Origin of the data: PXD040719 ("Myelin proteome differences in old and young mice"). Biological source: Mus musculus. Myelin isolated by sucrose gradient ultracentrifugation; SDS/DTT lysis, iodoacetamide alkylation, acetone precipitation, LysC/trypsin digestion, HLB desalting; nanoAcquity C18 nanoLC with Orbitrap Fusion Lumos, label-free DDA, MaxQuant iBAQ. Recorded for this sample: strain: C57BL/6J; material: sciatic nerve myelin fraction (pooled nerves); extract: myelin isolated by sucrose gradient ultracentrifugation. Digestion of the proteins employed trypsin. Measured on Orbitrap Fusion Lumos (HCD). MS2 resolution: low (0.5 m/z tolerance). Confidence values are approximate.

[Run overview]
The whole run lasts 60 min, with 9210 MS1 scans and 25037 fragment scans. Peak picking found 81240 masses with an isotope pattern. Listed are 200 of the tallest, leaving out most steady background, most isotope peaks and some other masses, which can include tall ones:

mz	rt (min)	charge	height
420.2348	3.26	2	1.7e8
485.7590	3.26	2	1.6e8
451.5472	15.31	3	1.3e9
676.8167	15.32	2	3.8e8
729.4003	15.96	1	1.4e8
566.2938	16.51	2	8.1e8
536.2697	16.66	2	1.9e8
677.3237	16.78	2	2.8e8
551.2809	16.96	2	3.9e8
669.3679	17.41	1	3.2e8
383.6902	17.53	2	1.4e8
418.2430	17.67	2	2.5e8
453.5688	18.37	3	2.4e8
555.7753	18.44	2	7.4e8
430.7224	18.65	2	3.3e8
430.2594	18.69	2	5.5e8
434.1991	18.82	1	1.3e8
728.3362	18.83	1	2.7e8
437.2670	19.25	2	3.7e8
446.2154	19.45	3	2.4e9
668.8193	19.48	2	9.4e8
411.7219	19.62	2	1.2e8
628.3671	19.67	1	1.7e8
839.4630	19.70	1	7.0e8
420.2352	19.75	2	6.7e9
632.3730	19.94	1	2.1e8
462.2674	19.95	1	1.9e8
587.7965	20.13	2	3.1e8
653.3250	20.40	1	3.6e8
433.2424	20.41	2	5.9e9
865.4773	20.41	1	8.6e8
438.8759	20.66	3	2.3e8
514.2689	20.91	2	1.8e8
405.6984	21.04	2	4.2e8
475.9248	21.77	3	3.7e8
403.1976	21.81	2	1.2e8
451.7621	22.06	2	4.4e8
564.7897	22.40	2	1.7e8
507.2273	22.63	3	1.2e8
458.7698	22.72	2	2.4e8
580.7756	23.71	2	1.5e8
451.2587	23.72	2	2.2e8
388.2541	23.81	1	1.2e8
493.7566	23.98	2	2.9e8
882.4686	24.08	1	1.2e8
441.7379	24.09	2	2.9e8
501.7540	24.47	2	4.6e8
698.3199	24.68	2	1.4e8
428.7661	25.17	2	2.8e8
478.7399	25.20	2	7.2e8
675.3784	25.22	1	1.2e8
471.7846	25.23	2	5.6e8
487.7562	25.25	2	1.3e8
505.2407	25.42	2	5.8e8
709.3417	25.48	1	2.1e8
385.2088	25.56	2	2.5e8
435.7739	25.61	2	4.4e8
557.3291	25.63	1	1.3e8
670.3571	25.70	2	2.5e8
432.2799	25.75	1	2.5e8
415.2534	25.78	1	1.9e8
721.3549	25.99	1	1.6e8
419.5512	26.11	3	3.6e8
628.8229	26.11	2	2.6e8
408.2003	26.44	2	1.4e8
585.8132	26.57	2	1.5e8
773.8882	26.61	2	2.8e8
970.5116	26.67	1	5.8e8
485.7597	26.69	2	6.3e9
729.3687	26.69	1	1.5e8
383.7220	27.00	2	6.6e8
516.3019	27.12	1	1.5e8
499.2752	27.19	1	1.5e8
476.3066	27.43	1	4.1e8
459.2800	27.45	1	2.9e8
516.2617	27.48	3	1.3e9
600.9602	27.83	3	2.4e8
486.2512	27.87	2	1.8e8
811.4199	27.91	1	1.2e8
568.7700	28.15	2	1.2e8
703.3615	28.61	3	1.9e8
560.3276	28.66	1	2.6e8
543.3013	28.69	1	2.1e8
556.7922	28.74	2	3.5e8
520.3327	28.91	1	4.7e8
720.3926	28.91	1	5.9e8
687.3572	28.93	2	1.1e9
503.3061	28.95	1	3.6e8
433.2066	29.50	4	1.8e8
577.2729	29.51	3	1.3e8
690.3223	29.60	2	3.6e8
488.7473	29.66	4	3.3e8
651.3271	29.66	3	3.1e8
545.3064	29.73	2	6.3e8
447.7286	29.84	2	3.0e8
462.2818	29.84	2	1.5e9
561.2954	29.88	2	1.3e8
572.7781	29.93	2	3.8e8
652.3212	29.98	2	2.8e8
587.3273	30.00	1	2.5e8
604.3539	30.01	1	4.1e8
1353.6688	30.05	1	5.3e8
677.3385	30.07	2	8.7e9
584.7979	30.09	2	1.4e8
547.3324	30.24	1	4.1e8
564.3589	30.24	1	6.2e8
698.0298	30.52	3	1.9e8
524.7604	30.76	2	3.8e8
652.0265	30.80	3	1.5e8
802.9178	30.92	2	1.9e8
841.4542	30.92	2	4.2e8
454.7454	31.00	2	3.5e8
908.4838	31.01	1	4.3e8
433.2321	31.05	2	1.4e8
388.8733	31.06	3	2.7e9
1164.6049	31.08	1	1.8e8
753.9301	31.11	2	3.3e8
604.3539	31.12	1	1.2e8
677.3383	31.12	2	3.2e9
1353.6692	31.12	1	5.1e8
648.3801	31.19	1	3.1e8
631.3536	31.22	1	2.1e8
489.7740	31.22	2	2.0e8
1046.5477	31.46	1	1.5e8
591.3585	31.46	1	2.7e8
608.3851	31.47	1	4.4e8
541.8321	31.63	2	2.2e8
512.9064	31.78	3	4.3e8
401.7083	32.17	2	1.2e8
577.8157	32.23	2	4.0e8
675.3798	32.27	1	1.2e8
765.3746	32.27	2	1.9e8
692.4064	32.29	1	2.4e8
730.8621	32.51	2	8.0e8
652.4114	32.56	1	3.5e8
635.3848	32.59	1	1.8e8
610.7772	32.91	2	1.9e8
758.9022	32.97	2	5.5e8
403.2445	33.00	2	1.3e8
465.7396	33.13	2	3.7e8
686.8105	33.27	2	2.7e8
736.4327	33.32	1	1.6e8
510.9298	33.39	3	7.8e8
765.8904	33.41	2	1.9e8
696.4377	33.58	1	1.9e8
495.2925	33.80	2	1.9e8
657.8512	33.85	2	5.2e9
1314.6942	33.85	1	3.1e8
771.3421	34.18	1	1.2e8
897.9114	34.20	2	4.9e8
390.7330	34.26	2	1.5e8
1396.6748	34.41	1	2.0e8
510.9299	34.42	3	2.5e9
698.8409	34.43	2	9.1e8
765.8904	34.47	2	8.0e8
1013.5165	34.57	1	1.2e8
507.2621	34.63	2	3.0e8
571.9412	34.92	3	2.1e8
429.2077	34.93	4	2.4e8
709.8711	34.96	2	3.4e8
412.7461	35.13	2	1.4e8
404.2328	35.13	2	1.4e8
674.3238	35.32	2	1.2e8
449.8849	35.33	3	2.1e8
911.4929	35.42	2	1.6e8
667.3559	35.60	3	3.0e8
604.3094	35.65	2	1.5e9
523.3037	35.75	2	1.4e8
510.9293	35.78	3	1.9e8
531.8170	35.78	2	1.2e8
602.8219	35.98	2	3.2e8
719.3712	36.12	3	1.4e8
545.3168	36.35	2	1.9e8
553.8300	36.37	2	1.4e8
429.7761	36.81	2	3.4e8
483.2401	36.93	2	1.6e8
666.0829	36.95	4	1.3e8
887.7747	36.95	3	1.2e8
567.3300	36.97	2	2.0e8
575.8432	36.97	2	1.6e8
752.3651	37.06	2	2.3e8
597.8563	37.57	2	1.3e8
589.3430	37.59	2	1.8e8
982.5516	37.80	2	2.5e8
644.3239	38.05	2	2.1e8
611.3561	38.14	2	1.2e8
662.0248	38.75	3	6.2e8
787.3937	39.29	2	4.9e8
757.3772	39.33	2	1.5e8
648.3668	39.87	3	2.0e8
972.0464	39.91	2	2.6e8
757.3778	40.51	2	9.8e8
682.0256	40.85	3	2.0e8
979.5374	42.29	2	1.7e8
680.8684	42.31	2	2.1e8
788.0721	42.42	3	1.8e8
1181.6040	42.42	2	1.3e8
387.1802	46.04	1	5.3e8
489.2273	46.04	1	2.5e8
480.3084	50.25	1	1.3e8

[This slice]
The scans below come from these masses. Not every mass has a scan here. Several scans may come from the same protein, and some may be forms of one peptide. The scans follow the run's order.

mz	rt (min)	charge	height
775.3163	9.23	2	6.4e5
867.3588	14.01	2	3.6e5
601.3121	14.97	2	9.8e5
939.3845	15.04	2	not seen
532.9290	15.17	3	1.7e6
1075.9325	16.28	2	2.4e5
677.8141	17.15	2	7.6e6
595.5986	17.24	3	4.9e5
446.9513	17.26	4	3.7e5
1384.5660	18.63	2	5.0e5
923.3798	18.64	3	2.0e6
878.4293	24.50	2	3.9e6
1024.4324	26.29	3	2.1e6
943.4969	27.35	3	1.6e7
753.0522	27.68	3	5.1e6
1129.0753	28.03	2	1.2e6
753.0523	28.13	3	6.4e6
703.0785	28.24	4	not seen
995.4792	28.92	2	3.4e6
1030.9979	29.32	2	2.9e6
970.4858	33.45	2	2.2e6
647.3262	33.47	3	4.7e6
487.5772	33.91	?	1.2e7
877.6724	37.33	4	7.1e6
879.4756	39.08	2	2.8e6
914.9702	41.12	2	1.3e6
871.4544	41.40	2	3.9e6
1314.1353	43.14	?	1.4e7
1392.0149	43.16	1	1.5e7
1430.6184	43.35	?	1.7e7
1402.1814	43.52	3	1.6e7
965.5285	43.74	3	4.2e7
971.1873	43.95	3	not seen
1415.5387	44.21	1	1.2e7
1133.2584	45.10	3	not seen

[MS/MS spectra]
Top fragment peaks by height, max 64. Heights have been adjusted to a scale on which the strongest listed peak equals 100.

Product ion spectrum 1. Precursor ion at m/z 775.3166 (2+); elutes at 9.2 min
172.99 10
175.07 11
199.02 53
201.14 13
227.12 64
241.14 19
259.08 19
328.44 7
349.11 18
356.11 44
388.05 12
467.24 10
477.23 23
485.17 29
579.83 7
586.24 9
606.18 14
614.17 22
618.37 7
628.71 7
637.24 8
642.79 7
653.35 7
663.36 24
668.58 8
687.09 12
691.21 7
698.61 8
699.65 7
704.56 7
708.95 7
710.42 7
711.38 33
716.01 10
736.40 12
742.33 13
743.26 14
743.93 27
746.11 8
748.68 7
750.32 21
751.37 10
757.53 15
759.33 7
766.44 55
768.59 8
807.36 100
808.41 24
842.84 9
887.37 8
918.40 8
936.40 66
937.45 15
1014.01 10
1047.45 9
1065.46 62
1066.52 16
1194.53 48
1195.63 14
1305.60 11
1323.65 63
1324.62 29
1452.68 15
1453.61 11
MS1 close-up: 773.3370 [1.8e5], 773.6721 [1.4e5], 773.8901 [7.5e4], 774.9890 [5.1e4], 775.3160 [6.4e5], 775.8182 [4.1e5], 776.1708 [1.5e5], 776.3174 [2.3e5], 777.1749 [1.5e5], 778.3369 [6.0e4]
Explained peaks: 175.07 y1; 199.02 a2; 227.12 b2; 349.11 y3; 356.11 b3; 467.24 b4-H2O; 477.23 y5; 485.17 b4; 586.24 a5; 606.18 y6; 614.17 b5; 653.35 y13-H2O++; 663.36 y7; 743.26 b6; 750.32 y8; 751.37 y8 isotope; 766.44 parent-H2O++; 807.36 y9; 808.41 y9 isotope; 887.37 b8; 918.40 y10-H2O; 936.40 y10; 937.45 y10 isotope; 1047.45 y11-H2O; 1065.46 y11; 1066.52 y11 isotope; 1194.53 y12; 1195.63 y12 isotope; 1305.60 y13-H2O; 1323.65 y13; 1324.62 y13 isotope; 1452.68 y14; 1453.61 y14 isotope
Peptide call: PEEEEEGSGEGASSR
P(correct): 99%
Other contenders: n/a
Protein: Periaxin (Prx, O55103)

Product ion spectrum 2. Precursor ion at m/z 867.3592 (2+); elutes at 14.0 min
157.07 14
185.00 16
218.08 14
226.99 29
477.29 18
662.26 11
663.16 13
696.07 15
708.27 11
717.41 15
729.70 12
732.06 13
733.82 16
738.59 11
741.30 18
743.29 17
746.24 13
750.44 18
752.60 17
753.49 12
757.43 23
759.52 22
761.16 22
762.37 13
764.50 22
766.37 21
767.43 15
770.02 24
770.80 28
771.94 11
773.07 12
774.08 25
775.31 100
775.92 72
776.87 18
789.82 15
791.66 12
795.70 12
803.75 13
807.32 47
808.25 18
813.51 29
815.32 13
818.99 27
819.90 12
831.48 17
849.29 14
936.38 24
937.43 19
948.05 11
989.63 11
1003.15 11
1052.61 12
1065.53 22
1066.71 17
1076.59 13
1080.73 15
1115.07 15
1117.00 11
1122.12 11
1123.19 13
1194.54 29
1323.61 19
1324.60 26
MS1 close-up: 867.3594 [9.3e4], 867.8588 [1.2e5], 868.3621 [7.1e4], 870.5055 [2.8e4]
Relative to scan 1, the neutral mass is about 184.09 Da heavier. Shared peaks include that scan's y5, y8, y9, y10, y11, y12 and y13.
Explained peaks: 157.07 a2 or y1-H2O; 185.00 b2; 477.29 y5; 750.44 y8; 775.31 y15++; 807.32 y9; 808.25 y9 isotope; 818.99 y16++; 936.38 y10; 1065.53 y11; 1066.71 y11 isotope; 1194.54 y12; 1323.61 y13
Peptide call: PSPEEEEEGSGEGASSR
P(correct): 99%
Other contenders: n/a
Protein: Periaxin (Prx, O55103)

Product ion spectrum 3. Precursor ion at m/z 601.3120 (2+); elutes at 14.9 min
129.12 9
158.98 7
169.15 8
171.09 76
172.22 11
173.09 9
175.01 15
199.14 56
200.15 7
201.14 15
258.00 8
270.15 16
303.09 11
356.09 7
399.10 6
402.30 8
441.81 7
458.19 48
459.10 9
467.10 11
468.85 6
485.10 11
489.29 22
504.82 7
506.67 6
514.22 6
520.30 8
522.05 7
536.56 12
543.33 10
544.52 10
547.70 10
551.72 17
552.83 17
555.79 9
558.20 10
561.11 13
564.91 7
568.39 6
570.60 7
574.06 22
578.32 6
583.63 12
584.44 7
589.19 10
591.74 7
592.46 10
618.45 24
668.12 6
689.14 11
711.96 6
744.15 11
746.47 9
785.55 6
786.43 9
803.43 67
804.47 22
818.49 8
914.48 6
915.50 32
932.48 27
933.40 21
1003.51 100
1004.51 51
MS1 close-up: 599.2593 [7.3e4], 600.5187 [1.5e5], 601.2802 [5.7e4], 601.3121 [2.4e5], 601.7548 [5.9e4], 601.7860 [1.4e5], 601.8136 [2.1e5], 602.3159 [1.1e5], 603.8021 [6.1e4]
Explained peaks: 171.09 a2; 175.01 y1; 199.14 b2; 270.15 b3; 303.09 y2; 399.10 b4; 402.30 y3; 489.29 y4; 551.72 y10++; 592.46 parent-H2O++; 618.45 y5; 746.47 y6; 785.55 y7-H2O; 786.43 y7-NH3; 803.43 y7; 804.47 y7 isotope; 914.48 y8-H2O; 932.48 y8; 1003.51 y9; 1004.51 y9 isotope
Peptide call: VVAEGQESVQR
P(correct): 99%
Other contenders: n/a
Protein: Periaxin (Prx, O55103)

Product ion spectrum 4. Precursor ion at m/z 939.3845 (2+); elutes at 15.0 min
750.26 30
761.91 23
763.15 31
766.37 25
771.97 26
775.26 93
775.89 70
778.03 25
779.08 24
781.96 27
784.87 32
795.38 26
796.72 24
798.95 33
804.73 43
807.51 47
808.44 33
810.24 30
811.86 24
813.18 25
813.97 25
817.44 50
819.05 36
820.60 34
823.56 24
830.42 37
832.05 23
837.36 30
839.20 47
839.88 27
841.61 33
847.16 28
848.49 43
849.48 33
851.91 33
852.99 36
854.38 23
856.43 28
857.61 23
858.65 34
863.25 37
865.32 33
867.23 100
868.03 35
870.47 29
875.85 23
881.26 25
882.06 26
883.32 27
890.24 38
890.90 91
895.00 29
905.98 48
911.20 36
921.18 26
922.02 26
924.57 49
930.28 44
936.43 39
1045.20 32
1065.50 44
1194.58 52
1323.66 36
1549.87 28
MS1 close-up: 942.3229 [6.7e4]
Against scan 2, this peptide measures about 144.05 Da heavier. Recurring here: scan 2's y8, y9, y10, y11, y12, y13 and y16++.
Explained peaks: 750.26 y8; 795.38 b8-H2O; 807.51 y9; 819.05 y16++; 911.20 y18++; 930.28 parent-H2O++; 936.43 y10; 1065.50 y11; 1194.58 y12; 1323.66 y13
Peptide call: GSPSPEEEEEGSGEGASSR
P(correct): 99%
Other contenders: n/a
Protein: Periaxin (Prx, O55103)

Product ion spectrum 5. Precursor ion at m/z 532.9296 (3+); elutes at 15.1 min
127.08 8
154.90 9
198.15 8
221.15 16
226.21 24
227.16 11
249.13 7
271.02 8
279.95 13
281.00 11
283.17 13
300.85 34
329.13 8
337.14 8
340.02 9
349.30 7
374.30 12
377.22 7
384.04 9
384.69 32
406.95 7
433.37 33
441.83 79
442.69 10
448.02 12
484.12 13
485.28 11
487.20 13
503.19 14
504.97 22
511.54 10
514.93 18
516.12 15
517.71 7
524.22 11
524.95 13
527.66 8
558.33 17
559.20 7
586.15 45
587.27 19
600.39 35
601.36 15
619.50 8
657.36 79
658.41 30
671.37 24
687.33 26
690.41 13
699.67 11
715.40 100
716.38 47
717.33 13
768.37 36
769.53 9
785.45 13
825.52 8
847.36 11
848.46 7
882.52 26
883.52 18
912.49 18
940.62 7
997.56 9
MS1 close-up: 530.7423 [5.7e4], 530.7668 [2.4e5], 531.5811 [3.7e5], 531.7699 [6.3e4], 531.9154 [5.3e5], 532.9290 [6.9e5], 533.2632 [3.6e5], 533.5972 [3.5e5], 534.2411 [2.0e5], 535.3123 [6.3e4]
Explained peaks: 226.21 b2-H2O; 283.17 b3-H2O; 300.85 y5++; 329.13 y6++; 349.30 b7-H2O++; 374.30 y3; 406.95 b8++; 441.83 y8++; 487.20 b5; 503.19 y4; 558.33 a6; 586.15 b6; 587.27 b6 isotope; 600.39 y5; 601.36 y5 isotope; 657.36 y6; 658.41 y6 isotope; 715.40 b7; 716.38 b7 isotope; 785.45 y7; 882.52 y8; 883.52 y8 isotope; 940.62 b9; 997.56 b10
Peptide call: SRGEGVEPQGPEAQR
P(correct): 99%
Other contenders: n/a
Protein: Periaxin (Prx, O55103)

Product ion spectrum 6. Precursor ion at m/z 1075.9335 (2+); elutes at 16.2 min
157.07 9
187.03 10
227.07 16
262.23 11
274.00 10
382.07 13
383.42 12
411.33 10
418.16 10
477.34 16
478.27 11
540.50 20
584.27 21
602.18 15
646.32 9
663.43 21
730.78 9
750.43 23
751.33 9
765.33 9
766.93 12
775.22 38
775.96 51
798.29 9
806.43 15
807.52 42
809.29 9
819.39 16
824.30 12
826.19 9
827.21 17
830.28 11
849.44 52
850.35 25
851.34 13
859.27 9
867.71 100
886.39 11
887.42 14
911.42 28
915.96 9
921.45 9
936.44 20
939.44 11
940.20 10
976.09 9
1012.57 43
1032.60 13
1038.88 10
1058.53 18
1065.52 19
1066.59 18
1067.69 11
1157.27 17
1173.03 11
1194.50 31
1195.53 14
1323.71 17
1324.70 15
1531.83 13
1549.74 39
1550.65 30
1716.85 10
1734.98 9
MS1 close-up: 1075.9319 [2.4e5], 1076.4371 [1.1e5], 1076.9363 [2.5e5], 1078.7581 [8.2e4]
Relative to scan 4, this peptide measures about 273.10 Da heavier. Recurring here: that scan's y8, y9, y10, y11, y12 and y13.
Explained peaks: 262.23 y2; 418.16 b5; 477.34 y5; 584.27 b7-H2O; 646.32 y7-NH3; 663.43 y7; 750.43 y8; 751.33 y8 isotope; 775.22 y15++; 807.52 y9; 867.71 y17++; 936.44 y10; 939.44 b10-H2O; 1032.60 y21++; 1058.53 a11; 1065.52 y11; 1194.50 y12; 1195.53 y12 isotope; 1323.71 y13; 1324.70 y13 isotope; 1549.74 y15; 1550.65 y15 isotope; 1716.85 y17-NH3
Peptide call: SGEGSPSPEEEEEGSGEGASSR
P(correct): 99%
Other contenders: n/a
Protein: Periaxin (Prx, O55103)

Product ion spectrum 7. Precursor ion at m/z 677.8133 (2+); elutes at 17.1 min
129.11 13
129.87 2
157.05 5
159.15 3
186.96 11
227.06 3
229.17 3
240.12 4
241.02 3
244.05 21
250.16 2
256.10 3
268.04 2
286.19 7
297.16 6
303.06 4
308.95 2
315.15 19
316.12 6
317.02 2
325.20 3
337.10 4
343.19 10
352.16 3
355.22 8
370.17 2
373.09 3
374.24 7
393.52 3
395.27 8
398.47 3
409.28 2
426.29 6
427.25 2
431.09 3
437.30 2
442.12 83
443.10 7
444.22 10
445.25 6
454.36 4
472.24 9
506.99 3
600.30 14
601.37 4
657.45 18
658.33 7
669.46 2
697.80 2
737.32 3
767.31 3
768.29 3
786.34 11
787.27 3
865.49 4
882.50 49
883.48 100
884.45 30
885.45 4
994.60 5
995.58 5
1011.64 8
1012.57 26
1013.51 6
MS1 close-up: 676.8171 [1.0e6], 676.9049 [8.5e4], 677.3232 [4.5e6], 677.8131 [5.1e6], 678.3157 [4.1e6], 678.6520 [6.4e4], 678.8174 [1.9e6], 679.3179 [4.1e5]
Compared with scan 5, the neutral mass is about 242.15 Da lighter. Shared peaks include that scan's y3, y5, y6 and y8++.
Explained peaks: 157.05 y1-H2O; 159.15 a2; 186.96 b2; 244.05 b3; 286.19 y2-NH3; 303.06 y2; 315.15 a4; 325.20 b4-H2O; 343.19 b4; 374.24 y3; 442.12 y8++; 444.22 a5; 454.36 b5-H2O; 472.24 b5; 600.30 y5; 601.37 y5 isotope; 657.45 y6; 658.33 y6 isotope; 737.32 b8-H2O; 786.34 y7; 787.27 y7 isotope; 865.49 y8-H2O; 883.48 y8; 884.45 y8 isotope; 1012.57 y9; 1013.51 y9 isotope
Peptide call: GEGVEPQ(deam)GPEAQR
P(correct): 98%
Other contenders: n/a
Protein: Periaxin (Prx, O55103)

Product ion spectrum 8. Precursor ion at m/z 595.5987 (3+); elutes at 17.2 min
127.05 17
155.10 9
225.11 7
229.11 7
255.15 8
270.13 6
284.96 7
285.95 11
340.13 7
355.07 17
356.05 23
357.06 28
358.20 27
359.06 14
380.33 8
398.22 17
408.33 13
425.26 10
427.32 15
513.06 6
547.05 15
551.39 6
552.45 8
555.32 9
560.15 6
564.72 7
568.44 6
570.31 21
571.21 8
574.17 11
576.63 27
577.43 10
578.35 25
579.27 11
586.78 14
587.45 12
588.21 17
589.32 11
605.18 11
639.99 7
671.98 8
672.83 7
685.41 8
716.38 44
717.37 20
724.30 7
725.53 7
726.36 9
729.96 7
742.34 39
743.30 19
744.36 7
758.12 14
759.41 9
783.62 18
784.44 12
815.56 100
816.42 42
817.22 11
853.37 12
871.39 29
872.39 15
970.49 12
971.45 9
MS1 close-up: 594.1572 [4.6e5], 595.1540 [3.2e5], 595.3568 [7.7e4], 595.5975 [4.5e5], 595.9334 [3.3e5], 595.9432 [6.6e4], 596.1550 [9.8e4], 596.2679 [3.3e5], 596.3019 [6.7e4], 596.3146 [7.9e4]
Explained peaks: 225.11 b2; 398.22 y4; 408.33 b7++; 425.26 b4; 427.32 y9-H2O++; 570.31 y6; 571.21 y6 isotope; 588.21 b5; 671.98 y13-H2O++; 716.38 b6; 717.37 b6 isotope; 724.30 y8-H2O; 742.34 y8; 743.30 y8 isotope; 815.56 b7; 816.42 b7 isotope; 853.37 y9-H2O; 871.39 y9; 872.39 y9 isotope; 970.49 y10; 971.45 y10 isotope
Peptide call: SHAEYQVVEGDGDGGHK
P(correct): 99%
Other contenders: n/a
Protein: Periaxin (Prx, O55103)

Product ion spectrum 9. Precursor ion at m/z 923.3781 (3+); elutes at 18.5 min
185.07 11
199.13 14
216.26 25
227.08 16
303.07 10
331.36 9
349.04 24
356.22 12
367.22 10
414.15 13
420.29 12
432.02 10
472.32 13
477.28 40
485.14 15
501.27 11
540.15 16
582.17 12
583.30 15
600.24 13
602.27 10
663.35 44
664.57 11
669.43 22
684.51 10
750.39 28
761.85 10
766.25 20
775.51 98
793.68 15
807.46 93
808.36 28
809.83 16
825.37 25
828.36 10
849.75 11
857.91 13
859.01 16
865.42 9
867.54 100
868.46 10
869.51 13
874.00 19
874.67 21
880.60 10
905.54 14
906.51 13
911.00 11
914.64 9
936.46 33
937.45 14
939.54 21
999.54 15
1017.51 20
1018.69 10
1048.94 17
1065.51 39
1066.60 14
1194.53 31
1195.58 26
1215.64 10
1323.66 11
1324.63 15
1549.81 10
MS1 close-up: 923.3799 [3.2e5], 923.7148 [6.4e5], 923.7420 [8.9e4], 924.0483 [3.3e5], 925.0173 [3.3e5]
Relative to scan 6, this peptide measures about 617.26 Da heavier. Shared peaks include that scan's y9, y10, y11, y12, y13, y15, y15++ and y17++.
Explained peaks: 199.13 b2-NH3; 216.26 b2; 303.07 b3; 414.15 b4-H2O; 420.29 y4; 477.28 y5; 501.27 b5-H2O; 600.24 b6-H2O; 663.35 y7; 750.39 y8; 775.51 y15++; 807.46 y9; 808.36 y9 isotope; 809.83 y16-H2O++; 867.54 y17++; 911.00 y18++; 936.46 y10; 937.45 y10 isotope; 939.54 y19++; 1017.51 b11-H2O; 1018.69 b11-H2O isotope; 1065.51 y11; 1066.60 y11 isotope; 1194.53 y12; 1195.58 y12 isotope; 1323.66 y13; 1549.81 y15
Peptide call: SQSESVSGEGSPSPEEEEEGSGEGASSR
P(correct): 99%
Other contenders: n/a
Protein: Periaxin (Prx, O55103)

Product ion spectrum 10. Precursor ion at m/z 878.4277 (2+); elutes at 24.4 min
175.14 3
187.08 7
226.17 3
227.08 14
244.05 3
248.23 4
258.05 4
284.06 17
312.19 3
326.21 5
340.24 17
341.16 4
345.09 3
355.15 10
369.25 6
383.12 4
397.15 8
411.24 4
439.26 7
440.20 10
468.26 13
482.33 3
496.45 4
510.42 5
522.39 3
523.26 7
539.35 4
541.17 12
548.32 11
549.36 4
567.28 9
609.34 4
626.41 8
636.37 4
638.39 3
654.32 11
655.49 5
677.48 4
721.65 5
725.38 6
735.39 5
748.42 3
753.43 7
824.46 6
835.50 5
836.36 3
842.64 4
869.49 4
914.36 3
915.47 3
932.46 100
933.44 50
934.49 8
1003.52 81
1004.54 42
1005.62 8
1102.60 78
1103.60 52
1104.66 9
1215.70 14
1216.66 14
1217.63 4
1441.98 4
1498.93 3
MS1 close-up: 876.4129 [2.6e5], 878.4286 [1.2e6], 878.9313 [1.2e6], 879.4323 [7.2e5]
Explained peaks: 175.14 y1; 187.08 b2; 258.05 b3; 523.26 b6-H2O; 541.17 b6; 548.32 y6; 549.36 y6 isotope; 626.41 a7; 636.37 b7-H2O; 654.32 b7; 655.49 b7 isotope; 677.48 y7; 725.38 a8; 735.39 b8-H2O; 748.42 y8; 753.43 b8; 824.46 b9; 835.50 y9; 836.36 y9 isotope; 869.49 parent-H2O++; 915.47 y10-NH3; 932.46 y10; 933.44 y10 isotope; 1003.52 y11; 1004.54 y11 isotope; 1102.60 y12; 1103.60 y12 isotope; 1215.70 y13; 1498.93 y16
Peptide call: GEAGPEIVAPSAEGTAGSR
P(correct): 99%
Other contenders: n/a
Protein: Periaxin (Prx, O55103)

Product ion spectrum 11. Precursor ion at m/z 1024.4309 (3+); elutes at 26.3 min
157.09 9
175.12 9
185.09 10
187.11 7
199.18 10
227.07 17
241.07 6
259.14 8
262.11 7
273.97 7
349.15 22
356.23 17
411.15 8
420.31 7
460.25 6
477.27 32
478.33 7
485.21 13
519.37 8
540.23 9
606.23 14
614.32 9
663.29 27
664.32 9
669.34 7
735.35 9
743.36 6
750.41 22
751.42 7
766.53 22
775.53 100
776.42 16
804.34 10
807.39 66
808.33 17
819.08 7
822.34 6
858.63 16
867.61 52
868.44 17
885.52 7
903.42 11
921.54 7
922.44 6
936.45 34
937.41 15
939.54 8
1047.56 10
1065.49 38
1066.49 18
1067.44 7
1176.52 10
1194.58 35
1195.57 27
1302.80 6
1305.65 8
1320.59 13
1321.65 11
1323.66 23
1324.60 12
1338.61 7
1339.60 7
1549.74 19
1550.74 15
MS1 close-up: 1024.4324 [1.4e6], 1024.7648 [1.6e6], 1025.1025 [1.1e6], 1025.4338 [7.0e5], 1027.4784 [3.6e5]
Against scan 9, this peptide measures about 303.16 Da heavier. Recurring here: scan 9's y7, y8, y9, y10, y13, y15, y15++ and y17++. Shifted by that mass: scan 9's b2 to 519.37 (b5 here).
Explained peaks: 157.09 b2; 175.12 y1; 262.11 y2; 349.15 y3; 420.31 y4; 460.25 y5-NH3; 477.27 y5; 478.33 y5 isotope; 519.37 b5; 606.23 y6 or b6; 663.29 y7; 664.32 y7 isotope; 735.35 b7; 750.41 y8; 751.42 y8 isotope; 766.53 y15-H2O++; 775.53 y15++; 804.34 b8-H2O; 807.39 y9; 808.33 y9 isotope; 819.08 y16++; 822.34 b8; 858.63 y17-H2O++; 867.61 y17++; 903.42 b9-H2O; 921.54 b9; 936.45 y10; 937.41 y10 isotope; 1047.56 b11-H2O or y11-H2O; 1065.49 y11 or b11; 1176.52 b12-H2O or y12-H2O; 1194.58 b12 or y12; 1305.65 y13-H2O; 1320.59 b14-H2O; 1321.65 b14-H2O isotope; 1323.66 y13; 1324.60 y13 isotope; 1338.61 b14; 1339.60 b14 isotope; 1549.74 y15; 1550.74 y15 isotope
Peptide call: VGFSQSESVSGEGSPSPEEEEEGSGEGASSR
P(correct): 99%
Other contenders: n/a
Protein: Periaxin (Prx, O55103)

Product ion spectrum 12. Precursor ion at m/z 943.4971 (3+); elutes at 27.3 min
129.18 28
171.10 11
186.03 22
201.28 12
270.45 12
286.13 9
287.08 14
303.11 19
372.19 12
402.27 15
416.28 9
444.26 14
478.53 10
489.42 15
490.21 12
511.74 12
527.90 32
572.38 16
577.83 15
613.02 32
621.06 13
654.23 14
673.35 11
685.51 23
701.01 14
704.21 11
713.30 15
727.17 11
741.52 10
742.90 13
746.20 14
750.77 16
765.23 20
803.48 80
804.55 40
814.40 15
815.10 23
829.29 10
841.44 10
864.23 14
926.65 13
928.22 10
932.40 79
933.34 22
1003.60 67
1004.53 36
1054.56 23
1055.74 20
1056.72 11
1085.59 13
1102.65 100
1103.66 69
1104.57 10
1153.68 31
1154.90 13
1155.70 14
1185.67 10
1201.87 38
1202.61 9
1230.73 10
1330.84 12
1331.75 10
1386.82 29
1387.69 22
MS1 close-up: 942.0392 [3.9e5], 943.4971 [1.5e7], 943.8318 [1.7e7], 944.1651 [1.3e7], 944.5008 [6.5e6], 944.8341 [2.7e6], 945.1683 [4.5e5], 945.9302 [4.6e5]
Compared with scan 3, the neutral mass is about 1626.86 Da heavier. Shared peaks include scan 3's y2, y3, y4, y6, y7, y8 and y9.
Explained peaks: 201.28 b2; 286.13 y2-NH3; 303.11 y2; 402.27 y3; 416.28 a5; 444.26 b5; 489.42 y4; 527.90 b11++; 572.38 b6; 621.06 b13++; 741.52 b16-H2O++; 746.20 y6; 750.77 b16++; 803.48 y7; 804.55 y7 isotope; 814.40 b17++; 864.23 b18++; 926.65 b10; 932.40 y8; 933.34 y8 isotope; 1003.60 y9; 1004.53 y9 isotope; 1054.56 b11; 1055.74 b11 isotope; 1085.59 y10-NH3; 1102.65 y10; 1103.66 y10 isotope; 1153.68 b12; 1201.87 y11; 1386.82 y13; 1387.69 y13 isotope
Peptide call: VTSGVKPSGLQVSTTGQVVAEGQESVQR
P(correct): 99%
Other contenders: n/a
Protein: Periaxin (Prx, O55103)

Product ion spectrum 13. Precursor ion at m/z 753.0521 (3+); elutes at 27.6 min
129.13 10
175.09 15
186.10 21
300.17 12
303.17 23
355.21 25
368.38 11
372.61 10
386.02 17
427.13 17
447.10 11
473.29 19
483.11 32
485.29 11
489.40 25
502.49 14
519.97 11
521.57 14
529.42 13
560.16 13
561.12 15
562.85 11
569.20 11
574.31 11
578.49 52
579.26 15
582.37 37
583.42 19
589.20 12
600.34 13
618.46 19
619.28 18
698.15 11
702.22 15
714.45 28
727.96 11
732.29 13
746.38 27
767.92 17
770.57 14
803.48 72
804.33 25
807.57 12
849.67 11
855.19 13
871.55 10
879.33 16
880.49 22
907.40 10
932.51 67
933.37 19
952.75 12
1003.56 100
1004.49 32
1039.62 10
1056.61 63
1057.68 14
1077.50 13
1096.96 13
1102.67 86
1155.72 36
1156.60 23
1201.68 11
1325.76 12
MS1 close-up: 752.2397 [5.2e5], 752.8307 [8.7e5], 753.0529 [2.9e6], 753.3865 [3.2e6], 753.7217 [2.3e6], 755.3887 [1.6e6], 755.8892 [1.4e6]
Against scan 12, this peptide measures about 571.34 Da lighter. The peaks in common include scan 12's y2, y4, y6, y7, y8, y9, y10 and y11. Shifted by that mass, divided by the ion's charge: that scan's b10 to 355.21 (b4 here), b12 to 582.37 (b6 here), b18++ to 578.49 (b12++ here).
Explained peaks: 175.09 y1; 303.17 y2; 355.21 b4; 489.40 y4; 502.49 y9++; 519.97 b11-H2O++; 578.49 b12++; 582.37 b6; 583.42 b6 isotope; 600.34 y5-H2O; 618.46 y5; 727.96 b15++; 746.38 y6; 770.57 b8; 803.48 y7; 804.33 y7 isotope; 871.55 b9; 932.51 y8; 933.37 y8 isotope; 1003.56 y9; 1004.49 y9 isotope; 1039.62 b11-NH3; 1056.61 b11; 1057.68 b11 isotope; 1102.67 y10; 1155.72 b12; 1156.60 b12 isotope; 1201.68 y11; 1325.76 b14
Peptide call: PSGLQVSTTGQVVAEGQESVQR
P(correct): 99%
Other contenders: n/a
Protein: Periaxin (Prx, O55103)

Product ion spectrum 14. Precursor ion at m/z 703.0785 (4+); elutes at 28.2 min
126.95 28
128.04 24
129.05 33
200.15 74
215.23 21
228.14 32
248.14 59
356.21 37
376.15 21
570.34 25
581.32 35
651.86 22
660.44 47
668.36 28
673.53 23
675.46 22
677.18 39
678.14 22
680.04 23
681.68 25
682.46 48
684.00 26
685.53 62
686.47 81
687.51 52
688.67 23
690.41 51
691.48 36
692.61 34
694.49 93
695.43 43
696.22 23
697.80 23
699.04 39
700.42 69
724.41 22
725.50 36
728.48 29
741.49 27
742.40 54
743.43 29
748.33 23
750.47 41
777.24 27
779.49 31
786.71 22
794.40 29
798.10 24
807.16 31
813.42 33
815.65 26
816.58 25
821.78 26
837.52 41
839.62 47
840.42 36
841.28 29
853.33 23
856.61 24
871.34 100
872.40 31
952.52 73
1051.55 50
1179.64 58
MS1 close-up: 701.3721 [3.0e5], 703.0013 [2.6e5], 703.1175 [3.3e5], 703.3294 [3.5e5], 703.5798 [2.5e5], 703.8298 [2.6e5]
Explained peaks: 570.34 y6; 651.86 b13-H2O++ or y19-H2O+++; 668.36 y7-NH3; 685.53 y7; 690.41 y20+++; 699.04 parent-H2O++++; 724.41 b7-H2O or y8-H2O; 725.50 b14++; 742.40 y8 or b7; 798.10 b15-H2O++; 807.16 b15++; 839.62 b8; 853.33 y9-H2O; 871.34 y9; 872.40 y9 isotope
Peptide call: PDVELTSPVSSHAEYQVVEGDGDGGHK
P(correct): 70%
Other contenders: n/a
Protein: Periaxin (Prx, O55103), if the peptide is right

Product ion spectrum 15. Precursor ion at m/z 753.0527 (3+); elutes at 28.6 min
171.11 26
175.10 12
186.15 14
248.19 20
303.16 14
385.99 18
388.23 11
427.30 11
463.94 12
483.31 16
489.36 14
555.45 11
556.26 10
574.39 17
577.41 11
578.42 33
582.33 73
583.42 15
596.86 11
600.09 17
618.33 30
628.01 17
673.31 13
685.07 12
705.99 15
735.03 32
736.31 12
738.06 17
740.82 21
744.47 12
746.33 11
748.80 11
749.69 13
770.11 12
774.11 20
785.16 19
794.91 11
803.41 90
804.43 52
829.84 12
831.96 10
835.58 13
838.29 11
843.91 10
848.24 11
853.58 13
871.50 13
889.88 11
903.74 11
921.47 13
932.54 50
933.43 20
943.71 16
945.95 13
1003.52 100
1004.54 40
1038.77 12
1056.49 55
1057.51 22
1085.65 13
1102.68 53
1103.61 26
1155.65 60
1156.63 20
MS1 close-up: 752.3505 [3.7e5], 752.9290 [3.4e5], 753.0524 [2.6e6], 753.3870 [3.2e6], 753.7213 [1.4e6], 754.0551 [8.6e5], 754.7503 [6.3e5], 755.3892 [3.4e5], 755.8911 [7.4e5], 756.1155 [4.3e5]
Same precursor as scan 13. Shared peaks include scan 13's y2, y4, y5, y6, y7, y8, y9 and y10.
Explained peaks: 175.10 y1; 303.16 y2; 483.31 b5; 489.36 y4; 578.42 b12++; 582.33 b6; 583.42 b6 isotope; 618.33 y5; 628.01 b13++; 744.47 y14++; 746.33 y6; 794.91 y15++; 803.41 y7; 804.43 y7 isotope; 838.29 y16++; 871.50 b9; 932.54 y8; 933.43 y8 isotope; 1003.52 y9; 1004.54 y9 isotope; 1056.49 b11; 1057.51 b11 isotope; 1102.68 y10; 1103.61 y10 isotope; 1155.65 b12; 1156.63 b12 isotope
Peptide call: PSGLQVSTTGQVVAEGQESVQR
P(correct): 99%
Other contenders: n/a
Protein: Periaxin (Prx, O55103)

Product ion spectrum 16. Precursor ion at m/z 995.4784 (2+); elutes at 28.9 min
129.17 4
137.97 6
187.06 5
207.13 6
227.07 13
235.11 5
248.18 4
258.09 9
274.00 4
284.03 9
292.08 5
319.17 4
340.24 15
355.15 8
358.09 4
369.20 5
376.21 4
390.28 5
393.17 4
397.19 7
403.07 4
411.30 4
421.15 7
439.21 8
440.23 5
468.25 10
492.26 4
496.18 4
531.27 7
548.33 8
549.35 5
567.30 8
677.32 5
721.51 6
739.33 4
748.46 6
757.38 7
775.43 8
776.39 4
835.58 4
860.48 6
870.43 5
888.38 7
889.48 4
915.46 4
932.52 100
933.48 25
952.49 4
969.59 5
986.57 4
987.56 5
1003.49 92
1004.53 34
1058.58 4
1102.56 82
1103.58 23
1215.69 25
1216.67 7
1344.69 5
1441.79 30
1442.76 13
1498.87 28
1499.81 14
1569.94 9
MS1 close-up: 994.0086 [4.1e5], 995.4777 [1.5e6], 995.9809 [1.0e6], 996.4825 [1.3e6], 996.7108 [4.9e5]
Against scan 10, this peptide measures about 234.10 Da heavier. Recurring here: that scan's y7, y8, y9, y10, y11, y12, y13 and y16. Shifted by that mass: scan 10's b2 to 421.15 (b4 here), b3 to 492.26 (b5 here), b6 to 775.43 (b8 here), b7 to 888.38 (b9 here), b8 to 987.56 (b10 here).
Explained peaks: 207.13 a2; 235.11 b2; 292.08 b3; 319.17 y3; 390.28 y4; 393.17 a4; 421.15 b4; 492.26 b5; 548.33 y6; 677.32 y7; 721.51 y15++; 748.46 y8; 757.38 b8-H2O; 775.43 b8; 776.39 b8 isotope; 835.58 y9; 860.48 a9; 870.43 b9-H2O; 888.38 b9; 889.48 b9 isotope; 915.46 y10-NH3; 932.52 y10; 933.48 y10 isotope; 969.59 b10-H2O; 987.56 b10; 1003.49 y11; 1004.53 y11 isotope; 1058.58 b11; 1102.56 y12; 1103.58 y12 isotope; 1215.69 y13; 1216.67 y13 isotope; 1344.69 y14; 1441.79 y15; 1442.76 b15; 1498.87 y16; 1499.81 b16; 1569.94 y17
Peptide call: SFGEAGPEIVAPSAEGTAGSR
P(correct): 99%
Other contenders: n/a
Protein: Periaxin (Prx, O55103)

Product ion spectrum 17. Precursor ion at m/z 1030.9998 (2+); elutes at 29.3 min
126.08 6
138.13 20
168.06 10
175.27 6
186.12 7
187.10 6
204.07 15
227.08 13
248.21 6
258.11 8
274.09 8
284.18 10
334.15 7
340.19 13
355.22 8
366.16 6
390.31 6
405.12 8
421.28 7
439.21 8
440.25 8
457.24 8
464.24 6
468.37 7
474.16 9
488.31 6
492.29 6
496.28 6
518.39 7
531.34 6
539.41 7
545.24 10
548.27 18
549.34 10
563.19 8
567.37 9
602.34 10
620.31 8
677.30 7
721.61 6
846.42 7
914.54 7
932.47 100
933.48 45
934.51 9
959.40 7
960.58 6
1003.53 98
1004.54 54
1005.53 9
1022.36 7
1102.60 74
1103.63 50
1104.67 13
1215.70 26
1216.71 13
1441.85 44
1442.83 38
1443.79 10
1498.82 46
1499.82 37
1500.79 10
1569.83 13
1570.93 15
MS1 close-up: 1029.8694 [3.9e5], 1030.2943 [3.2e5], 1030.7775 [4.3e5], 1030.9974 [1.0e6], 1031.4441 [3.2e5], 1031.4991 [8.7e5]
Compared with scan 16, this peptide measures about 71.04 Da heavier. Recurring here: that scan's y10, y11, y12, y13, y15, y15++, y16 and y17. Shifted by that mass: that scan's b4 to 492.29 (b5 here), b5 to 563.19 (b6 here), b8 to 846.42 (b9 here), b9 to 959.40 (b10 here), b16 to 1570.93 (b17 here).
Explained peaks: 175.27 y1; 390.31 y4; 464.24 a5; 474.16 b5-H2O; 492.29 b5; 531.34 y6-NH3; 545.24 b6-H2O; 548.27 y6; 563.19 b6; 602.34 b7-H2O; 620.31 b7; 677.30 y7; 721.61 y15++; 846.42 b9; 914.54 y10-H2O; 932.47 y10; 933.48 y10 isotope; 959.40 b10; 1003.53 y11; 1004.54 y11 isotope; 1102.60 y12; 1103.63 y12 isotope; 1215.70 y13; 1216.71 y13 isotope; 1441.85 y15; 1442.83 y15 isotope; 1498.82 y16; 1499.82 y16 isotope; 1569.83 y17; 1570.93 b17
Peptide call: ASFGEAGPEIVAPSAEGTAGSR
P(correct): 99%
Other contenders: n/a
Protein: Periaxin (Prx, O55103)

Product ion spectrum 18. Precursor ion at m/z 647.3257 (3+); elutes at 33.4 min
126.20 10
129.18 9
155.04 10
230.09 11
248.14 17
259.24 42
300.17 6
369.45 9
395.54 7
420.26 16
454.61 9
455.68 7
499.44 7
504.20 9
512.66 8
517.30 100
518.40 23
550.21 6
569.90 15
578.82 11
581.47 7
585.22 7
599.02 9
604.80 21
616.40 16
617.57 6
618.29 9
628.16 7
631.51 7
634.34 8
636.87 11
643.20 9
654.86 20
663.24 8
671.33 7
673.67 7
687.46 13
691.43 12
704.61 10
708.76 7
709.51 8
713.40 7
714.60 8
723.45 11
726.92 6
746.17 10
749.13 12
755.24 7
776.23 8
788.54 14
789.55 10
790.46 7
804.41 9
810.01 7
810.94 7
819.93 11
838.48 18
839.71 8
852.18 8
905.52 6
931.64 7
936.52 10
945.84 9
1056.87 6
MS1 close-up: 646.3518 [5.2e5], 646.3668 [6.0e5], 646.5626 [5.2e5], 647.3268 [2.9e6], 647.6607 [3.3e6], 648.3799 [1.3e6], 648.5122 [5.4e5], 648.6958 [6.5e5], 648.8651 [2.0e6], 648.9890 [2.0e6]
Explained peaks: 259.24 y5++; 369.45 b3; 420.26 y4; 517.30 y5; 518.40 y5 isotope; 604.80 y12++; 616.40 y6; 617.57 y6 isotope; 663.24 b12++ or b13-H3PO4++; 687.46 y7; 691.43 b7-H3PO4; 788.54 y8; 838.48 b8-H3PO4; 936.52 b8
Peptide call: VRLPS(ph)VGFSETAVPGSTR
P(correct): 90%
Other contenders: n/a
Protein: Periaxin (Prx, O55103)

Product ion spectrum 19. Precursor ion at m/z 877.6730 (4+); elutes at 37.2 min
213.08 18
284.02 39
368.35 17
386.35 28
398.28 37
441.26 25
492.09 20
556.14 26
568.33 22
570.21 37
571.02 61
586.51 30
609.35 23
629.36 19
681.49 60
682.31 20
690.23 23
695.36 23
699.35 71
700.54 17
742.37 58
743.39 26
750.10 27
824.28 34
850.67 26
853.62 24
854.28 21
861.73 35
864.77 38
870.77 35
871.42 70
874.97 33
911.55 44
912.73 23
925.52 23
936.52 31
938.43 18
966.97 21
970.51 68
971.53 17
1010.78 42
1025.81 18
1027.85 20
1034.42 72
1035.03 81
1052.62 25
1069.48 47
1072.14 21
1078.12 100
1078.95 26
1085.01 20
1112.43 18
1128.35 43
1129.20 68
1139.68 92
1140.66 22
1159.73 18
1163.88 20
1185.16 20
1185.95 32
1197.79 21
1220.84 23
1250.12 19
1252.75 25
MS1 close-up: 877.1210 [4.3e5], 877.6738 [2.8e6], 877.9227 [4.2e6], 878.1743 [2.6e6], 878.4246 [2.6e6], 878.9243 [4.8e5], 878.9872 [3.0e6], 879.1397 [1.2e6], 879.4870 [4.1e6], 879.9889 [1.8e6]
Compared with scan 8, the neutral mass is about 1722.89 Da heavier. Shared peaks include that scan's y4, y6, y8, y9 and y10.
Explained peaks: 284.02 y2; 368.35 b3-H2O; 386.35 b3; 398.28 y4; 568.33 b5-H2O; 570.21 y6; 586.51 b5; 690.23 y20+++; 699.35 b6; 700.54 b6 isotope; 742.37 y8; 743.39 y8 isotope; 853.62 b16-H2O++; 871.42 y9; 911.55 b8; 912.73 b8 isotope; 936.52 y18++; 970.51 y10; 971.53 y10 isotope; 1034.42 y20++; 1052.62 y11-NH3; 1069.48 y11; 1078.12 y21++; 1128.35 y22++; 1139.68 b10; 1140.66 b10 isotope; 1185.16 y23++; 1197.79 y12; 1252.75 b11
Peptide call: TFHLSLPDVELTSPVSSHAEYQVVEGDGDGGHK
P(correct): 99%
Other contenders: n/a
Protein: Periaxin (Prx, O55103)

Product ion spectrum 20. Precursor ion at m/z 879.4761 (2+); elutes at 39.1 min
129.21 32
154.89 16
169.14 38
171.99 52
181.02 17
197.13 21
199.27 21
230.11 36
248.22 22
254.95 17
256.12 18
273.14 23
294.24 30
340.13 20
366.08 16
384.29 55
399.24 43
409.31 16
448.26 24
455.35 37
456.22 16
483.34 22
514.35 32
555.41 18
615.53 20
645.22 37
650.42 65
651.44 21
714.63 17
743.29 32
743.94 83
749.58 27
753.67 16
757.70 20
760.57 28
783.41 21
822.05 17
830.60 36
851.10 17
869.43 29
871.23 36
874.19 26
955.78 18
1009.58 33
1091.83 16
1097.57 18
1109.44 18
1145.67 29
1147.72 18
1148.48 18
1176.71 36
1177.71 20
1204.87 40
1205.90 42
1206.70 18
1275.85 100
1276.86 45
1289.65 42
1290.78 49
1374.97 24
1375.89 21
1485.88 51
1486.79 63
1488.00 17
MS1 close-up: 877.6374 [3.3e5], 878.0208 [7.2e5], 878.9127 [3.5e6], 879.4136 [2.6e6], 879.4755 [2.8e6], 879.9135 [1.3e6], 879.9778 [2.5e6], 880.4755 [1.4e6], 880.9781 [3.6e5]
Explained peaks: 129.21 y1-H2O; 256.12 b3; 294.24 y2; 384.29 b4; 455.35 a5; 483.34 b5; 650.42 y6; 749.58 y7; 783.41 b9; 822.05 y17-H2O++; 1009.58 b11; 1147.72 y11; 1204.87 y12; 1275.85 y13; 1276.86 y13 isotope; 1374.97 y14; 1375.89 y14 isotope
Peptide call: PGTQVAGGDLLVGEGIFK
P(correct): 99%
Other contenders: n/a
Protein: Periaxin (Prx, O55103)

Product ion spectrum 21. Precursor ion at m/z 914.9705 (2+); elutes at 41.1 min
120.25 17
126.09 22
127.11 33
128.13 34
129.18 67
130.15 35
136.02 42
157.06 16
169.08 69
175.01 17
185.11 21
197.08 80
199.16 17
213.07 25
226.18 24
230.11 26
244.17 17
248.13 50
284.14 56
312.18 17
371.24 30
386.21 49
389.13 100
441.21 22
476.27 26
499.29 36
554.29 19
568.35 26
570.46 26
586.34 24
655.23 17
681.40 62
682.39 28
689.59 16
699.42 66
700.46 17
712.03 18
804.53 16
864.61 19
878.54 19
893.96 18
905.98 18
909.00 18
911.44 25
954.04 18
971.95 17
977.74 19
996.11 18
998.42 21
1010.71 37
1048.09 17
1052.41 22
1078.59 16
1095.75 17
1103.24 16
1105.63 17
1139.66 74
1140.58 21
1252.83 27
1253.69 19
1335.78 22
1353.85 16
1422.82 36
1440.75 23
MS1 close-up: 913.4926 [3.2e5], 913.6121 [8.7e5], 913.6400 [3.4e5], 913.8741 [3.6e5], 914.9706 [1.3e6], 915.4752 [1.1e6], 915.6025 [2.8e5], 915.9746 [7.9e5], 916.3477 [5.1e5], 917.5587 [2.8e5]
Compared with scan 19, this peptide measures about 1678.74 Da lighter. The peaks in common include scan 19's b3, b5, b6, b8, b10 and b11.
Explained peaks: 120.25 imm(F); 175.01 y2-H2O; 371.24 y4-H2O; 386.21 b3; 389.13 y4; 476.27 y5; 499.29 b4; 568.35 b5-H2O; 570.46 b10++; 586.34 b5; 681.40 b6-H2O; 682.39 b6-H2O isotope; 699.42 b6; 700.46 b6 isotope; 864.61 y16++; 905.98 parent-H2O++; 911.44 b8; 1010.71 b9; 1139.66 b10; 1140.58 b10 isotope; 1252.83 b11; 1253.69 b11 isotope; 1335.78 b12-H2O; 1353.85 b12; 1422.82 b13-H2O; 1440.75 b13
Peptide call: TFHLSLPDVELTSPVSS
P(correct): 99%
Other contenders: n/a
Protein: Periaxin (Prx, O55103)

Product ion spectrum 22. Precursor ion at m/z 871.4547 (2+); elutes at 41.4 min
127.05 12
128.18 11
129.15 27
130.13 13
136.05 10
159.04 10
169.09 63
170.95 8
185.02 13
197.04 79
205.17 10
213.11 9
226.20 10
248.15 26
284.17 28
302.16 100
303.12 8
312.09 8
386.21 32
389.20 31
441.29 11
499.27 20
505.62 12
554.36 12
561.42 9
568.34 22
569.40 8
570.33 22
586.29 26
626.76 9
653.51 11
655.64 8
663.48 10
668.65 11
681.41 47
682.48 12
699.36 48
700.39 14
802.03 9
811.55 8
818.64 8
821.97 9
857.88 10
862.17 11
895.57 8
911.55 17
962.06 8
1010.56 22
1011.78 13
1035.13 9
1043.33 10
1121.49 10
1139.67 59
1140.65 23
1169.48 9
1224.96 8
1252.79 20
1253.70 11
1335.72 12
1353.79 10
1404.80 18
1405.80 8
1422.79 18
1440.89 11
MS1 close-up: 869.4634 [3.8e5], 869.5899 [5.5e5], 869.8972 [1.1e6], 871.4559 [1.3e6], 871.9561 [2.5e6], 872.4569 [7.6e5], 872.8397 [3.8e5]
Compared with scan 21, this peptide measures about 87.03 Da lighter. The peaks in common include scan 21's b5, b6, b8, b9, b10, b11, b12 and b13. Moved by the same mass: that scan's y4 to 302.16 (y3 here), y5 to 389.20 (y4 here).
Explained peaks: 205.17 y2; 284.17 y3-H2O; 302.16 y3; 386.21 b3; 389.20 y4; 499.27 b4; 568.34 b5-H2O; 569.40 b5-H2O isotope; 586.29 b5; 681.41 b6-H2O; 682.48 b6-H2O isotope; 699.36 b6; 700.39 b6 isotope; 911.55 b8; 1010.56 b9; 1121.49 b10-H2O; 1139.67 b10; 1140.65 b10 isotope; 1252.79 b11; 1253.70 b11 isotope; 1335.72 b12-H2O; 1353.79 b12; 1422.79 b13-H2O; 1440.89 b13
Peptide call: TFHLSLPDVELTSPVS
P(correct): 99%
Other contenders: n/a
Protein: Periaxin (Prx, O55103)

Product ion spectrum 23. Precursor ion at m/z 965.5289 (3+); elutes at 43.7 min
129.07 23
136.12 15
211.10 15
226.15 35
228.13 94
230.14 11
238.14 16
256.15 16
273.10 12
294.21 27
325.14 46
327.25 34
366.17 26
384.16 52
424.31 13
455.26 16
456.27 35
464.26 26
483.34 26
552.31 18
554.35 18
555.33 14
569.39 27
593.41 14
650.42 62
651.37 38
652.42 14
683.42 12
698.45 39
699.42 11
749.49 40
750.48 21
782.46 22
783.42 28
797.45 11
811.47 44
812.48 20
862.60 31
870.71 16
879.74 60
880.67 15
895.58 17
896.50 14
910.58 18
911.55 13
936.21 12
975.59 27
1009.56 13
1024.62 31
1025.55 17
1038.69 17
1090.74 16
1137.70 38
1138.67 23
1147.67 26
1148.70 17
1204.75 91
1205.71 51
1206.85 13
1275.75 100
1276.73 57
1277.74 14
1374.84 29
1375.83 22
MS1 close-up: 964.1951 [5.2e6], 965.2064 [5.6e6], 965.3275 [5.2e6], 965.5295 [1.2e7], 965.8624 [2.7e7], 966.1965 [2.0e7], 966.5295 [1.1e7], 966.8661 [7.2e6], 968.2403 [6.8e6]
Compared with scan 20, this peptide measures about 1136.63 Da heavier. Shared peaks include scan 20's y2, y6, y7, y11, y12 and y13.
Explained peaks: 129.07 y1-H2O; 211.10 b2-NH3; 228.13 b2; 294.21 y2; 327.25 b3; 424.31 b4; 464.26 y4; 552.31 b5; 569.39 b10++; 593.41 y5; 650.42 y6; 749.49 y7; 750.48 y7 isotope; 782.46 b7; 862.60 y8; 870.71 y18-H2O++; 879.74 y18++; 895.58 b8; 936.21 y19++; 975.59 y9; 1024.62 b9; 1025.55 b9 isotope; 1090.74 y10; 1137.70 b10; 1138.67 b10 isotope; 1147.67 y11; 1148.70 y11 isotope; 1204.75 y12; 1205.71 y12 isotope; 1275.75 y13; 1276.73 y13 isotope
Peptide call: VQVPQVMLELPGTQVAGGDLLVGEGIFK
P(correct): 99%
Other contenders: n/a
Protein: Periaxin (Prx, O55103)

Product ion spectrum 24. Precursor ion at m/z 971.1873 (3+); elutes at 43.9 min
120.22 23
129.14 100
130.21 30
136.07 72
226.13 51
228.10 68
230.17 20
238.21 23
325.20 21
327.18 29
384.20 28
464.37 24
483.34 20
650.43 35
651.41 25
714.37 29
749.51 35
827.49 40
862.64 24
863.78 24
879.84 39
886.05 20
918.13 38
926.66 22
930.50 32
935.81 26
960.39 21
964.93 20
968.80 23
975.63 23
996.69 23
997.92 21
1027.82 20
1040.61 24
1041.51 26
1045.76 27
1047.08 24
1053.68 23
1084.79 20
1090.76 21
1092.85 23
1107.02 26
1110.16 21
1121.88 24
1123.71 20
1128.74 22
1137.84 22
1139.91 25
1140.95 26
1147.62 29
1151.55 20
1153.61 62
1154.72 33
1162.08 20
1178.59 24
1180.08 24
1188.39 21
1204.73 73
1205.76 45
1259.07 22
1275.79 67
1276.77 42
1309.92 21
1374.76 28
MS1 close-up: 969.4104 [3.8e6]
Relative to scan 23, this peptide measures about 16.98 Da heavier. Shared peaks include scan 23's y6, y7, y8, y9, y11, y12, y13 and y18++.
Explained peaks: 120.22 imm(F); 129.14 y1-H2O; 228.10 b2; 327.18 b3; 464.37 y4; 650.43 y6; 749.51 y7; 862.64 y8; 879.84 y18++; 975.63 y9; 1040.61 b9; 1147.62 y11; 1153.61 b10; 1154.72 b10 isotope; 1204.73 y12; 1205.76 y12 isotope; 1275.79 y13; 1276.77 y13 isotope; 1309.92 b26++; 1374.76 y14
Peptide call: VQVPQVM(ox)LELPGTQ(deam)VAGGDLLVGEGIFK
P(correct): 70%
Other contenders: VQVPQ(deam)VM(ox)LELPGTQVAGGDLLVGEGIFK, probability 10%
Protein: Periaxin (Prx, O55103), if the peptide is right

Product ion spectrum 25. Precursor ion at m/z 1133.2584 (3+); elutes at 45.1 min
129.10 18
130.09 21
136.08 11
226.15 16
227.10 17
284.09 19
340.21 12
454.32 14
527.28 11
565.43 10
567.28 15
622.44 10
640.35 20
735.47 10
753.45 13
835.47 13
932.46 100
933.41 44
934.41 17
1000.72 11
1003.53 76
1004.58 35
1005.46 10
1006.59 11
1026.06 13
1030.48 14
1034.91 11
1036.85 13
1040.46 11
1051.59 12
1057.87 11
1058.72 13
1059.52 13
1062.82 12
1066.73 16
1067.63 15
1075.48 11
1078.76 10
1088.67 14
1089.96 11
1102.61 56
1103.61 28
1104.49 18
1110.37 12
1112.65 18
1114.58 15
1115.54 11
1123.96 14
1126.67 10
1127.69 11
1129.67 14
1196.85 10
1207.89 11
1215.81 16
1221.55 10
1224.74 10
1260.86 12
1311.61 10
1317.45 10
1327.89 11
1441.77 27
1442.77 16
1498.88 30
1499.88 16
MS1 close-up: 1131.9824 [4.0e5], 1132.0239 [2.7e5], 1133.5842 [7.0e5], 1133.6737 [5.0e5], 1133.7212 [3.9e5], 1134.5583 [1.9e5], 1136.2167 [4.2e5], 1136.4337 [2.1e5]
Relative to scan 17, this peptide measures about 1336.77 Da heavier. Shared peaks include that scan's y10, y11, y12, y13, y15 and y16.
Explained peaks: 640.35 b7-H2O; 753.45 b8-H2O; 835.47 y9; 932.46 y10; 933.41 y10 isotope; 1003.53 y11; 1004.58 y11 isotope; 1078.76 y23-H2O++ or b11-NH3; 1102.61 y12; 1103.61 y12 isotope; 1127.69 parent-H2O+++; 1215.81 y13; 1224.74 b12; 1441.77 y15; 1442.77 y15 isotope; 1498.88 y16; 1499.88 y16 isotope
Peptide call: VSTLGISLPQVELASFGEAGPEIVAPSAEGTAGSR
P(correct): 60%
Other contenders: n/a
Protein: Periaxin (Prx, O55103), if the peptide is right

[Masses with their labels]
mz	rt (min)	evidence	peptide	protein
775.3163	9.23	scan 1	PEEEEEGSGEGASSR	Prx
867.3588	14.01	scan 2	PSPEEEEEGSGEGASSR	Prx
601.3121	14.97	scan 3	VVAEGQESVQR	Prx
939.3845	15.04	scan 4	GSPSPEEEEEGSGEGASSR	Prx
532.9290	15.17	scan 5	SRGEGVEPQGPEAQR	Prx
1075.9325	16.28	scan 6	SGEGSPSPEEEEEGSGEGASSR	Prx
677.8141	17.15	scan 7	GEGVEPQ(deam)GPEAQR	Prx
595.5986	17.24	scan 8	SHAEYQVVEGDGDGGHK	Prx
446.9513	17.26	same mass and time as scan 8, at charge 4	SHAEYQVVEGDGDGGHK	Prx
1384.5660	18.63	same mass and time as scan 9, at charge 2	SQSESVSGEGSPSPEEEEEGSGEGASSR	Prx
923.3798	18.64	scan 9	SQSESVSGEGSPSPEEEEEGSGEGASSR	Prx
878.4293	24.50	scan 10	GEAGPEIVAPSAEGTAGSR	Prx
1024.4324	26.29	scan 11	VGFSQSESVSGEGSPSPEEEEEGSGEGASSR	Prx
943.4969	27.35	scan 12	VTSGVKPSGLQVSTTGQVVAEGQESVQR	Prx
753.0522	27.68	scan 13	PSGLQVSTTGQVVAEGQESVQR	Prx
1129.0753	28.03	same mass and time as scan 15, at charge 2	PSGLQVSTTGQVVAEGQESVQR	Prx
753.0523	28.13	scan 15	PSGLQVSTTGQVVAEGQESVQR	Prx
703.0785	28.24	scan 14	PDVELTSPVSSHAEYQVVEGDGDGGHK (uncertain)	Prx, if the peptide is right
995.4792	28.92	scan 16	SFGEAGPEIVAPSAEGTAGSR	Prx
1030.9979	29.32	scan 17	ASFGEAGPEIVAPSAEGTAGSR	Prx
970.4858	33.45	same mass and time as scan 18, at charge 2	VRLPS(ph)VGFSETAVPGSTR	Prx
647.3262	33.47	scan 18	VRLPS(ph)VGFSETAVPGSTR	Prx
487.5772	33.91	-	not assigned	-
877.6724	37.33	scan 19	TFHLSLPDVELTSPVSSHAEYQVVEGDGDGGHK	Prx
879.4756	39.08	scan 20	PGTQVAGGDLLVGEGIFK	Prx
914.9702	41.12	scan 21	TFHLSLPDVELTSPVSS	Prx
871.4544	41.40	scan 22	TFHLSLPDVELTSPVS	Prx
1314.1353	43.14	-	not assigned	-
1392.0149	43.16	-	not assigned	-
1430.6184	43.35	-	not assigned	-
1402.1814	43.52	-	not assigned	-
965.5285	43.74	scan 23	VQVPQVMLELPGTQVAGGDLLVGEGIFK	Prx
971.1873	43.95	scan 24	VQVPQVM(ox)LELPGTQ(deam)VAGGDLLVGEGIFK (uncertain)	Prx, if the peptide is right
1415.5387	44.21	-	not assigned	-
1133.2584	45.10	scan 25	VSTLGISLPQVELASFGEAGPEIVAPSAEGTAGSR (uncertain)	Prx, if the peptide is right

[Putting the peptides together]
- Scans 1, 2, 3, 4, 5, 6, 7, 8, 9, 10, 11, 12, 13, 15, 16, 17, 18, 19, 20, 21, 22 and 23: 21 peptides of Periaxin (Prx, O55103). These scans cover residues 1058-1085, 1099-1148, 1190-1237, 1270-1300 and 1365-1382 of its 1391 residues. Scans 14, 24 and 25 may belong here too.